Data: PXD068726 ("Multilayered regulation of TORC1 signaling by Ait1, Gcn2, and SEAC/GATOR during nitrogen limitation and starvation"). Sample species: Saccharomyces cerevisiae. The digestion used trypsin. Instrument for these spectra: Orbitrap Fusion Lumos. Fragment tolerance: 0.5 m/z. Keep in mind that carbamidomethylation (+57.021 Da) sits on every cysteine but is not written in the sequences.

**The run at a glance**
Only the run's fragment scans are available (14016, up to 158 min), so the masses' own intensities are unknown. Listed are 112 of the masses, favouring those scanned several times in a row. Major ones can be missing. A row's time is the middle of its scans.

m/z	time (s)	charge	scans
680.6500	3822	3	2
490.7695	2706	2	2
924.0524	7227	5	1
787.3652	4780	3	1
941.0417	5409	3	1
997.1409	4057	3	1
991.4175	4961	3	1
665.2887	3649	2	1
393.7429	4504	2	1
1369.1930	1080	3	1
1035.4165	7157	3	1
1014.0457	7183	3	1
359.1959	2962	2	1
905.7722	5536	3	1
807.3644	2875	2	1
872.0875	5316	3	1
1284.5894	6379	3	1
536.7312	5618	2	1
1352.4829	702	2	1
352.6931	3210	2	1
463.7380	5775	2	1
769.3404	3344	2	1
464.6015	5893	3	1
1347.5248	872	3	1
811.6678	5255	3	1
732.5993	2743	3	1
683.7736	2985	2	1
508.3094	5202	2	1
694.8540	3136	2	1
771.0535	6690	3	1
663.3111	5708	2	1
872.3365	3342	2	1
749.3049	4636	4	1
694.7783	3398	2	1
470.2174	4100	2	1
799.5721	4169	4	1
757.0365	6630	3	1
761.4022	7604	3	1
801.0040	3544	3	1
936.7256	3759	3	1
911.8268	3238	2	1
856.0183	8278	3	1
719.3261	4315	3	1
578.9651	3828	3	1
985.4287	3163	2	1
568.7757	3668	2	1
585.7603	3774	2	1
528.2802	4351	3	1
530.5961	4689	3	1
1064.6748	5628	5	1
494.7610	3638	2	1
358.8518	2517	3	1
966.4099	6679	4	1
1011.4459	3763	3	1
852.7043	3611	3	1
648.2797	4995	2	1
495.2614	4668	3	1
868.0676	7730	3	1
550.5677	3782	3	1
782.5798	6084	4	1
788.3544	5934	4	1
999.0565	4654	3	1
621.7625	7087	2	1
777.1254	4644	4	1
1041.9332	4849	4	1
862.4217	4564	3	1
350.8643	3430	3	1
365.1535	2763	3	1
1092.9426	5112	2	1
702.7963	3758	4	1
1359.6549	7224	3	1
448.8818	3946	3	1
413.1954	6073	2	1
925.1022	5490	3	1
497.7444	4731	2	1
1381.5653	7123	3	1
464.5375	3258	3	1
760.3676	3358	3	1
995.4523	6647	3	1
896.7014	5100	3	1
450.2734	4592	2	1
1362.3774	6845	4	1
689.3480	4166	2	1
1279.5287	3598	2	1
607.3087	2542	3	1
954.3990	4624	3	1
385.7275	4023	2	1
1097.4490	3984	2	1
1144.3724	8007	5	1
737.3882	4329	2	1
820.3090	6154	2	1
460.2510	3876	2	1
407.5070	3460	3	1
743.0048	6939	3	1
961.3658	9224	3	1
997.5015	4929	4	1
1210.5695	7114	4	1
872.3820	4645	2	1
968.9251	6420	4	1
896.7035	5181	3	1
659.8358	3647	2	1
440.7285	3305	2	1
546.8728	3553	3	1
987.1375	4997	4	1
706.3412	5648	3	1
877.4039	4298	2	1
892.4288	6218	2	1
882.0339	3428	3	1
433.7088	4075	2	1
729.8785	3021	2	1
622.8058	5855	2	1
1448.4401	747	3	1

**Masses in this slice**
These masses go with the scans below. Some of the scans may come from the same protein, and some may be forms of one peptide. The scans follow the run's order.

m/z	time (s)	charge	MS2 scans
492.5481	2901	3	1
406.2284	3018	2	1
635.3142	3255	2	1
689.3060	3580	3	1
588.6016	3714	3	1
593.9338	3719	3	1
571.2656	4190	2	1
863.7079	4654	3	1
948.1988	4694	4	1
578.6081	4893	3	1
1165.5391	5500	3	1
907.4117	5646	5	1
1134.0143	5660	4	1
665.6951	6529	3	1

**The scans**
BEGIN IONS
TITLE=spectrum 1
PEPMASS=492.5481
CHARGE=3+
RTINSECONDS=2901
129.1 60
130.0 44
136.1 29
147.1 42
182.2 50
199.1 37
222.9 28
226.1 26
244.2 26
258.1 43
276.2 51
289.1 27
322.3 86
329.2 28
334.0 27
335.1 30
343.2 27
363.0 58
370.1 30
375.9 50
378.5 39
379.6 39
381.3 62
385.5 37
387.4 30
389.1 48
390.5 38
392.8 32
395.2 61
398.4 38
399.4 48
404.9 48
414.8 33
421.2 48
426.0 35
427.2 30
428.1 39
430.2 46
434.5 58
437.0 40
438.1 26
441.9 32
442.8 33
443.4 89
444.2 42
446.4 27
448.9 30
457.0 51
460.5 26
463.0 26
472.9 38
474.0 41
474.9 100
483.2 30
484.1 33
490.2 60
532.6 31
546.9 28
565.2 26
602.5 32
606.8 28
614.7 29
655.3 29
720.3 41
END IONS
Fragment assignments: 129.1: y_1-H2O+, 147.1: y_1+, 276.2: y_2+, 378.5: b_6++, 389.1: y_3+, 490.2: y_4+, 546.9: y_9++, 720.3: y_6+
ID: SS[+79.9663]EDKEETTIEK (0.50) / S[+79.9663]SEDKEETTIEK (0.45)
Localization is not certain.

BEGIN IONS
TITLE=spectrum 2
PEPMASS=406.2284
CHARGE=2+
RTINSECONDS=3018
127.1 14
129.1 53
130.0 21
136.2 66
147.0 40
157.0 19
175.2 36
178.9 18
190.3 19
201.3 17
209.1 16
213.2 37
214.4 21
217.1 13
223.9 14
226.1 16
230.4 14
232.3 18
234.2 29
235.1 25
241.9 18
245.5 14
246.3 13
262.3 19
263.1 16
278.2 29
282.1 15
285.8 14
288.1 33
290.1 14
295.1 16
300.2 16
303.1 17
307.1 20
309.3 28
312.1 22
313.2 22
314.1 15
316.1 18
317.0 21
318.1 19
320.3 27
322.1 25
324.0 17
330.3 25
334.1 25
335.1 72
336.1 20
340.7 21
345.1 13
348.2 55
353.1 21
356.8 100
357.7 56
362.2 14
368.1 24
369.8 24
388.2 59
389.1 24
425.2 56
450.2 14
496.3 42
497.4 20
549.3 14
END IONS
Fragment assignments: 175.2: y_1+, 288.1: y_2+ or a_3+, 316.1: b_3+, 425.2: y_3+, 496.3: y_4+
ID: SDLAHLR (0.85)

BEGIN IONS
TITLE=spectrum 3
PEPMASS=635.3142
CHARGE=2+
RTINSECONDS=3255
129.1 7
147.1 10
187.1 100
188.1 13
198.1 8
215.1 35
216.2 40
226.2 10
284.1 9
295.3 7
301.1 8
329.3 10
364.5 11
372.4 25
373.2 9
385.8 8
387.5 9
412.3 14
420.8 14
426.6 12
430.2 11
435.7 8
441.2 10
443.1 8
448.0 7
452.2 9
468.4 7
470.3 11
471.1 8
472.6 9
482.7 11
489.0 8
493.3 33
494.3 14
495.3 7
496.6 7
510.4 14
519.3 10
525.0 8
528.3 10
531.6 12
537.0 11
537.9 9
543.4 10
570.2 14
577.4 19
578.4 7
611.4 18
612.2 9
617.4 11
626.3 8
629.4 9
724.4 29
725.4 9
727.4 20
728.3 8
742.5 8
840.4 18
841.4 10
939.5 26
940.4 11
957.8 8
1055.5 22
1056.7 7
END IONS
Fragment assignments: 129.1: y_1-H2O+, 147.1: y_1+, 187.1: a_2+, 215.1: b_2+, 284.1: b_3-H2O+, 372.4: y_3+, 373.2: y_3+ 13C, 420.8: y_7++, 430.2: b_4+, 528.3: y_5-H3PO4+, 543.4: b_5+, 629.4: y_6-H3PO4+, 727.4: y_6+, 728.3: y_6+ 13C, 742.5: y_7-H3PO4+, 840.4: y_7+, 841.4: y_7+ 13C, 1055.5: y_9+, 1056.7: y_10-H3PO4+
ID: DVSQITSS[+79.9663]PKK (0.90) / DVSQITS[+79.9663]SPKK (0.05)
Localization is not certain.

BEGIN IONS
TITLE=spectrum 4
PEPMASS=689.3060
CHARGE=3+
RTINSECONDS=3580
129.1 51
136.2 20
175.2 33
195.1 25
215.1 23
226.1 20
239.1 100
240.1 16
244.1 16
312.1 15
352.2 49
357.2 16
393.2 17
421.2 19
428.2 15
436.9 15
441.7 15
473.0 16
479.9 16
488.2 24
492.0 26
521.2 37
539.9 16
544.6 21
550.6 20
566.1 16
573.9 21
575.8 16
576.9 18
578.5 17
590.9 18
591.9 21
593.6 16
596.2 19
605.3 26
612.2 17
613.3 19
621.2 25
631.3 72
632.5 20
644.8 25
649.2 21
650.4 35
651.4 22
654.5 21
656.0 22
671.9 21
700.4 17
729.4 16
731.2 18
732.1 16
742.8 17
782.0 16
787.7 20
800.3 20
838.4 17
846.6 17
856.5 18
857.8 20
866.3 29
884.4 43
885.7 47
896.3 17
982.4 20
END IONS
Fragment assignments: 175.2: y_1+, 239.1: b_2+, 352.2: b_3+, 357.2: b_6++, 421.2: y_3+ or b_7++, 492.0: y_8++, 613.3: y_10++ or y_5-H2O+, 631.3: y_5+, 632.5: y_5+ 13C, 671.9: y_12-H3PO4++, 700.4: y_6-H3PO4+, 857.8: y_14++, 884.4: y_8-H3PO4+, 982.4: y_8+
ID: THINCSQDKPSS[+79.9663]PLMDR (0.95)

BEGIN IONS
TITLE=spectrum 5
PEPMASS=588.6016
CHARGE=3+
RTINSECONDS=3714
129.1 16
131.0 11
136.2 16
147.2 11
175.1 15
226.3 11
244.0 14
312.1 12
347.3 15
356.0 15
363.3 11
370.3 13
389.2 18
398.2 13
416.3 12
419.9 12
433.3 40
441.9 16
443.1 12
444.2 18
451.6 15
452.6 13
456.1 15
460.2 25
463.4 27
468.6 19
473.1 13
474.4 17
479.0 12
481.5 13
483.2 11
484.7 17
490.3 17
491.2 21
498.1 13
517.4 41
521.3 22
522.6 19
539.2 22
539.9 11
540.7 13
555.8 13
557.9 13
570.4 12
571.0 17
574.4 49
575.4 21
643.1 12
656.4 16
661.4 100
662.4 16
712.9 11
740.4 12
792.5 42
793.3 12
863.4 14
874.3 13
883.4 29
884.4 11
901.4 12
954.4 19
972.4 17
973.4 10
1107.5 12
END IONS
Fragment assignments: 129.1: a_1+, 175.1: y_1+, 347.3: y_3+, 460.2: y_4+, 517.4: y_5+, 574.4: y_6+, 661.4: y_7+, 662.4: y_7+ 13C, 792.5: y_8+, 793.3: y_8+ 13C, 863.4: y_9+, 901.4: b_9+, 954.4: b_10-H2O+, 972.4: b_10+, 973.4: b_10+ 13C
ID: RSS[+79.9663]STGTGSAMSGGLATR (0.25) / RSSS[+79.9663]TGTGSAMSGGLATR (0.25) / RS[+79.9663]SSTGTGSAMSGGLATR (0.25) / RSSSTGT[+79.9663]GSAMSGGLATR (0.10)
Localization is not certain.

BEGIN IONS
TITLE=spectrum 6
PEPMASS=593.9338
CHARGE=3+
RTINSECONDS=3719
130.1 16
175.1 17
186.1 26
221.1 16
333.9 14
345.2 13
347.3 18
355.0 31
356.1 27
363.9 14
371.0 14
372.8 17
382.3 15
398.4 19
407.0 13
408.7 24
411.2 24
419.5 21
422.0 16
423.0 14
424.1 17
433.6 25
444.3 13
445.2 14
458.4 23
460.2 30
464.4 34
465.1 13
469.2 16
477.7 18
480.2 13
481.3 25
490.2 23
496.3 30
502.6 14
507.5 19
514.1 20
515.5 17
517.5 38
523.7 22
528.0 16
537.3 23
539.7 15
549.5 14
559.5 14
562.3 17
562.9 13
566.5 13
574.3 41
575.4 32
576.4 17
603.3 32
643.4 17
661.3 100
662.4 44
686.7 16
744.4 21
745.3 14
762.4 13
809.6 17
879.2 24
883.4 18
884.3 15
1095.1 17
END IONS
Fragment assignments: 175.1: y_1+, 347.3: y_3+, 460.2: y_4+, 517.5: y_5+, 574.3: y_6+, 643.4: y_7-H2O+, 661.3: y_7+, 662.4: y_7+ 13C, 879.2: y_9+
ID: RSSSTGT[+79.9663]GSAM[+15.9949]SGGLATR (0.20) / RS[+79.9663]SSTGTGSAM[+15.9949]SGGLATR (0.15) / RSSSTGTGS[+79.9663]AM[+15.9949]SGGLATR (0.15) / RSSS[+79.9663]TGTGSAM[+15.9949]SGGLATR (0.15)
Localization is not certain.

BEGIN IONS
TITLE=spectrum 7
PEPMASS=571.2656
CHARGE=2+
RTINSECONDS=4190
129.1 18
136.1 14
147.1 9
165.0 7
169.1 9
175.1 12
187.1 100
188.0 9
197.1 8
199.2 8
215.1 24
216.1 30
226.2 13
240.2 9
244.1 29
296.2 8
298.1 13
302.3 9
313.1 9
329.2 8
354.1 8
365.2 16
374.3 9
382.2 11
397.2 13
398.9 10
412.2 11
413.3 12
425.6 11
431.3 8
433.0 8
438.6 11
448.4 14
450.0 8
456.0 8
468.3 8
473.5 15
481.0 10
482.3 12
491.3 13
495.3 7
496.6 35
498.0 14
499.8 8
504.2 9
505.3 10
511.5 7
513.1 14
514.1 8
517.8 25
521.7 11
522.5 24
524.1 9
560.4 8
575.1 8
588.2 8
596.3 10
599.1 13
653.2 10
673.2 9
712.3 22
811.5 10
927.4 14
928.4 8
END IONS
Compared with scan 3, this peptide measures about 128.10 Da lighter. Recurring here: that scan's b_2+ and y_1+. Moved by the same mass: scan 3's y_3+ to 244.1 (y_2+ here), y_6+ to 599.1 (y_5+ here), y_7+ to 712.3 (y_6+ here), y_9+ to 927.4 (y_8+ here).
Fragment assignments: 129.1: y_1-H2O+, 147.1: y_1+, 187.1: a_2+, 197.1: b_2-H2O+, 215.1: b_2+, 226.2: y_2-H2O+, 244.1: y_2+, 313.1: y_3-H3PO4+, 412.2: b_4-H2O+, 498.0: y_4+, 599.1: y_5+, 712.3: y_6+, 927.4: y_8+
ID: DVSQITSS[+79.9663]PK (0.90) / DVSQITS[+79.9663]SPK (0.05)
Localization is not certain.

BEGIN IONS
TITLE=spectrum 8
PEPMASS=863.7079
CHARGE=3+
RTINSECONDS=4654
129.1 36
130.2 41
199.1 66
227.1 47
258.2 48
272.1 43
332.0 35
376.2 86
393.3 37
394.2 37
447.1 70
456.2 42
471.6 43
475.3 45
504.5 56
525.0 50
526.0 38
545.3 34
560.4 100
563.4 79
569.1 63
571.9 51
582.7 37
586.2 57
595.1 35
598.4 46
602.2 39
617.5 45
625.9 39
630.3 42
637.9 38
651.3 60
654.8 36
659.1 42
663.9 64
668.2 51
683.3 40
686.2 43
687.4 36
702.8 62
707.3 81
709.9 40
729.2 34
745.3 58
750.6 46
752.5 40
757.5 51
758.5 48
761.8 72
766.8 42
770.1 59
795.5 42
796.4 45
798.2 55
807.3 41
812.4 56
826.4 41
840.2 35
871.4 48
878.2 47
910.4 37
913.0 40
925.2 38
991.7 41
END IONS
Fragment assignments: 129.1: a_1+ or y_1-H2O+, 447.1: y_4+, 560.4: y_5+, 571.9: b_11-H3PO4++, 686.2: b_6+ or b_13-H3PO4++, 707.3: y_6+, 871.4: b_8+, 991.7: y_9+
ID: RGQTNEANS[+79.9663]DSDNEQGVFLDGQK (0.45) / RGQTNEANSDS[+79.9663]DNEQGVFLDGQK (0.45)
Localization is not certain.

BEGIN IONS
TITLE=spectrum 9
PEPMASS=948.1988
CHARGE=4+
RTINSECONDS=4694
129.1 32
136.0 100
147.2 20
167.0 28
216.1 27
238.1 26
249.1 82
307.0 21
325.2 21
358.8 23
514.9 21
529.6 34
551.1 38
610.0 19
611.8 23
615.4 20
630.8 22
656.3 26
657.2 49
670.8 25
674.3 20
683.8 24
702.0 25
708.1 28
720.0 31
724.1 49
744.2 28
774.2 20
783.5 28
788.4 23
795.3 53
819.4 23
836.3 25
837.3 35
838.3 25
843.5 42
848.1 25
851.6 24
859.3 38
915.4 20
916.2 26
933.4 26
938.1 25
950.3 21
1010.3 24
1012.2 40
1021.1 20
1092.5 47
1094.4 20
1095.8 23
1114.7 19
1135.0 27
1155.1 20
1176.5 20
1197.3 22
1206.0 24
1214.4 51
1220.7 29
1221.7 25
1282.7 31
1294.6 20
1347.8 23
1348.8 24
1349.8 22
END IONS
Fragment assignments: 129.1: y_1-H2O+, 136.0: imm(Y), 147.2: y_1+, 249.1: a_2+, 795.3: y_8+, 837.3: b_7+, 915.4: y_27+++, 950.3: b_8+, 1012.2: y_19++, 1092.5: y_11+, 1214.4: y_23++, 1220.7: y_12+, 1348.8: y_13+
ID: YLDDDTNIPSASATTSDNNTETDKKPSITSSSATNK (0.90)

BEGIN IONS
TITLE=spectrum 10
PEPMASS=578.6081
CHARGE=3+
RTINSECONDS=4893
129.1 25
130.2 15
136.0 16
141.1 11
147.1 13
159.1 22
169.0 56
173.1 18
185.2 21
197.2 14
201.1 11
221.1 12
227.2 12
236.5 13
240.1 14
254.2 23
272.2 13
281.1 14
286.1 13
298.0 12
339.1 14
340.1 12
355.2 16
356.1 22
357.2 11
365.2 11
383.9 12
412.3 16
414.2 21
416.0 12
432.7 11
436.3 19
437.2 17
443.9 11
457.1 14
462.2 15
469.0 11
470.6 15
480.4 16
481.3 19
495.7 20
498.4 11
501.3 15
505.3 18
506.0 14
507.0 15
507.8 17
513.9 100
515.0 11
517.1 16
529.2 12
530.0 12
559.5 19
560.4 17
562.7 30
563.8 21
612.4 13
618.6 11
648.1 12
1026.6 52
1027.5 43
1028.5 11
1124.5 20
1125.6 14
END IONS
Fragment assignments: 129.1: y_1-H2O+, 141.1: b_2-H2O+, 147.1: y_1+, 159.1: b_2+, 254.2: b_3-H2O+, 272.2: b_3+, 414.2: b_5+, 513.9: y_9-H3PO4++ or y_8++, 562.7: y_9++, 612.4: y_10++, 1124.5: y_9+, 1125.6: y_9+ 13C
ID: ASIAAPVPCSDLHS[+79.9663]TK (0.50) / ASIAAPVPCS[+79.9663]DLHSTK (0.35) / ASIAAPVPCSDLHST[+79.9663]K (0.15)
Localization is not certain.

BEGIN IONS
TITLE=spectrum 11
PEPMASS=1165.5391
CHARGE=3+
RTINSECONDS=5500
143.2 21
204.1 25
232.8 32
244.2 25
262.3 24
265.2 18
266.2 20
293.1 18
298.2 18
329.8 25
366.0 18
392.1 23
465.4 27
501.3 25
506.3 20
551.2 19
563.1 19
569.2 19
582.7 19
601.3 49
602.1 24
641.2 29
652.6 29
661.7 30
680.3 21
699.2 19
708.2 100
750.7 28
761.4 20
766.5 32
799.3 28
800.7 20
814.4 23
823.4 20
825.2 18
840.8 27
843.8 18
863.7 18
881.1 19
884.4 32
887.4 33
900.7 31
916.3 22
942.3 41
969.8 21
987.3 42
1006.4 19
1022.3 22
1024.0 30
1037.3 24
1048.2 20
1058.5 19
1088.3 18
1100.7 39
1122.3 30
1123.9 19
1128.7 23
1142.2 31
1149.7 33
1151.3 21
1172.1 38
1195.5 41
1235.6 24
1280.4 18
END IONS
Fragment assignments: 266.2: b_2+, 601.3: y_5+, 602.1: y_5+ 13C, 641.2: b_5+, 680.3: b_6-H2O+, 708.2: b_14++, 799.3: y_7+, 900.7: y_8+, 987.3: b_9+, 1058.5: b_10+, 1100.7: y_10+
ID: HQM[+15.9949]DLGDSSANGNANGASAPN[+0.9840]GPTISLTPTPNENK (0.35) / HQM[+15.9949]DLGDSSANGNAN[+0.9840]GASAPNGPTISLTPTPNENK (0.20) / HQM[+15.9949]DLGDSSAN[+0.9840]GNANGASAPNGPTISLTPTPNENK (0.15) / HQM[+15.9949]DLGDSSANGN[+0.9840]ANGASAPNGPTISLTPTPNENK (0.05)

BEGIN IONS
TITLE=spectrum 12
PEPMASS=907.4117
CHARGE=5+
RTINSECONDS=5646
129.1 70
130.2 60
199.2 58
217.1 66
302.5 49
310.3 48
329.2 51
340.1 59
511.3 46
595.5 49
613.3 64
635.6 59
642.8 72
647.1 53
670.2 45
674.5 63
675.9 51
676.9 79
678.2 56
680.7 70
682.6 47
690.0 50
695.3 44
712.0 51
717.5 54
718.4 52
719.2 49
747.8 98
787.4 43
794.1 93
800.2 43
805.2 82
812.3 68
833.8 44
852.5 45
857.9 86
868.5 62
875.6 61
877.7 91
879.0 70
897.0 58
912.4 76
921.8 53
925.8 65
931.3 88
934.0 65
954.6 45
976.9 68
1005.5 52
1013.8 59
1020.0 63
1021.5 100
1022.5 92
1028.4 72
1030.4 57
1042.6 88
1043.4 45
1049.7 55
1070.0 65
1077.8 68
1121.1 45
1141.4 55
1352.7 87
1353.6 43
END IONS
Fragment assignments: 129.1: y_1-H2O+, 217.1: a_2+, 674.5: y_6+, 787.4: y_7+, 931.3: y_25+++, 1021.5: y_9+, 1352.7: y_12+, 1353.6: y_12+ 13C
ID: [+42.0106]-SDTEKDKDVPM[+15.9949]VDSHEATEEPPTTSTNT[+79.9663]PSFPHLAQEQAK (0.20) / [+42.0106]-SDTEKDKDVPM[+15.9949]VDS[+79.9663]HEATEEPPTTSTNTPSFPHLAQEQAK (0.10) / [+42.0106]-S[+79.9663]DTEKDKDVPM[+15.9949]VDSHEATEEPPTTSTNTPSFPHLAQEQAK (0.10) / [+42.0106]-SDTEKDKDVPM[+15.9949]VDSHEATEEPPTTS[+79.9663]TNTPSFPHLAQEQAK (0.10)
Localization is not certain.

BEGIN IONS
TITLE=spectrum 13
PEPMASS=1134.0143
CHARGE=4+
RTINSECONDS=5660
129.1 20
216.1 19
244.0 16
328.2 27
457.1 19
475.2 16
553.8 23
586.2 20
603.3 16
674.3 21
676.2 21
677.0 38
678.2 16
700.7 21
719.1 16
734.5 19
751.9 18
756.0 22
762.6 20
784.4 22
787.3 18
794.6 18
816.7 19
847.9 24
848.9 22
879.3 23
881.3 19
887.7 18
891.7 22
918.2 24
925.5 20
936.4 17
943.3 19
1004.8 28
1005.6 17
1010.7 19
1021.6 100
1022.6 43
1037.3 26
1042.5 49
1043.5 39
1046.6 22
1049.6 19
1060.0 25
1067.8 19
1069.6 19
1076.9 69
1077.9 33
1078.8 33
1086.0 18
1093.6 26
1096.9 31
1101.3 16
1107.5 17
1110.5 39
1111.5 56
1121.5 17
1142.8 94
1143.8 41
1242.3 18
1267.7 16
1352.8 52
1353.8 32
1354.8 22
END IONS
Fragment assignments: 129.1: y_1-H2O+, 328.2: b_3-H3PO4+ or y_3-H2O+, 475.2: y_4+, 603.3: y_5+, 674.3: y_6+, 677.0: y_12++, 784.4: y_14++, 787.3: y_7+, 794.6: b_14-H3PO4++ or b_21-H3PO4+++, 943.3: b_8-H3PO4+, 1021.6: y_9+, 1022.6: y_9+ 13C, 1042.5: b_9-H3PO4+, 1043.5: b_9-H3PO4+ 13C, 1076.9: y_20++, 1093.6: b_29+++ or y_30-H2O+++, 1142.8: b_20-H3PO4++, 1352.8: y_12+, 1353.8: y_12+ 13C
ID: [+42.0106]-S[+79.9663]DTEKDKDVPM[+15.9949]VDSHEATEEPPTTSTNTPSFPHLAQEQAK (0.35) / [+42.0106]-SDT[+79.9663]EKDKDVPM[+15.9949]VDSHEATEEPPTTSTNTPSFPHLAQEQAK (0.30) / [+42.0106]-SDTEKDKDVPM[+15.9949]VDSHEATEEPPTTS[+79.9663]TNTPSFPHLAQEQAK (0.05)
Localization is not certain.

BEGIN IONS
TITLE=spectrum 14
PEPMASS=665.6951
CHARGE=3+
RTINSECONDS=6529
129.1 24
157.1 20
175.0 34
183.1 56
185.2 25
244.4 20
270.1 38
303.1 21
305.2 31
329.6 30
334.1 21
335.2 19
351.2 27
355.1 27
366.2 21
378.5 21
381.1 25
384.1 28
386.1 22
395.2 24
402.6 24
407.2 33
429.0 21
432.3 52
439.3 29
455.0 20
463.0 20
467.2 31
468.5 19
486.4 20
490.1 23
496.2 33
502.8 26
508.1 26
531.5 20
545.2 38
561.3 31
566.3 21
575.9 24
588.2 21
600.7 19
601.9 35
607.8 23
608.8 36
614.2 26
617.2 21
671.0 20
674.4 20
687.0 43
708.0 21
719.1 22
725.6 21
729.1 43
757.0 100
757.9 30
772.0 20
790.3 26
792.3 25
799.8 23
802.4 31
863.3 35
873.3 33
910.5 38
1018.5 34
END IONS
Fragment assignments: 129.1: y_1-H2O+, 496.2: b_4+, 561.3: y_5+, 799.8: y_15++, 802.4: y_7+, 873.3: y_8+, 910.5: b_8+
ID: KT[+79.9663]SVTQGQLVAIQAELTK (0.45) / KTS[+79.9663]VTQGQLVAIQAELTK (0.40) / KTSVT[+79.9663]QGQLVAIQAELTK (0.15)
Localization is not certain.

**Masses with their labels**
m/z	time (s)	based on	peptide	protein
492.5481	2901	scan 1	SS[+79.9663]EDKEETTIEK (site uncertain)	ESF1
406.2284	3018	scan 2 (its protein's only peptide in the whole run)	SDLAHLR	YPT31 (or a close relative) (rests on one peptide)
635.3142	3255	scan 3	DVSQITSS[+79.9663]PKK (site uncertain)	RCK2
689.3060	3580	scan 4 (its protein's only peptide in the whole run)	THINCSQDKPSS[+79.9663]PLMDR	ELM1 (rests on one peptide)
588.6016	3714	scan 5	RSS[+79.9663]STGTGSAMSGGLATR (site uncertain)	BIM1
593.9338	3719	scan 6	RSSSTGT[+79.9663]GSAM[+15.9949]SGGLATR (only a guess)	BIM1, if the peptide is right
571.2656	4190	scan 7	DVSQITSS[+79.9663]PK (site uncertain)	RCK2
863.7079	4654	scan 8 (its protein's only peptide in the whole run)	RGQTNEANS[+79.9663]DSDNEQGVFLDGQK (site uncertain)	YDR444W (rests on one peptide)
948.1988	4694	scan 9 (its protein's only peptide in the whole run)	YLDDDTNIPSASATTSDNNTETDKKPSITSSSATNK	APM1 (rests on one peptide)
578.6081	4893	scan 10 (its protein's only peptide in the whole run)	ASIAAPVPCSDLHS[+79.9663]TK (site uncertain)	ESBP6 (rests on one peptide)
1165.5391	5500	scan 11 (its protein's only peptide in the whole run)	HQM[+15.9949]DLGDSSANGNANGASAPN[+0.9840]GPTISLTPTPNENK (only a guess)	YPT31, if the peptide is right (rests on one peptide)
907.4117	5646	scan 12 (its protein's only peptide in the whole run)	[+42.0106]-SDTEKDKDVPM[+15.9949]VDSHEATEEPPTTSTNT[+79.9663]PSFPHLAQEQAK (only a guess)	RSC8, if the peptide is right (rests on one peptide)
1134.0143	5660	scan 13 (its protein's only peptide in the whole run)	[+42.0106]-S[+79.9663]DTEKDKDVPM[+15.9949]VDSHEATEEPPTTSTNTPSFPHLAQEQAK (only a guess)	RSC8, if the peptide is right (rests on one peptide)
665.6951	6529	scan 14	KT[+79.9663]SVTQGQLVAIQAELTK (site uncertain)	BIM1

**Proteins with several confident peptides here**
- Scans 3 and 7: 2 peptides of Serine/threonine-protein kinase RCK2 (RCK2, P38623). These scans cover residues 39-49 of its 610 residues.
- Scans 5 and 14: 2 peptides of Protein BIM1 (BIM1, P40013). These scans cover residues 146-163 and 174-191 of its 344 residues. Scan 6 may belong here too.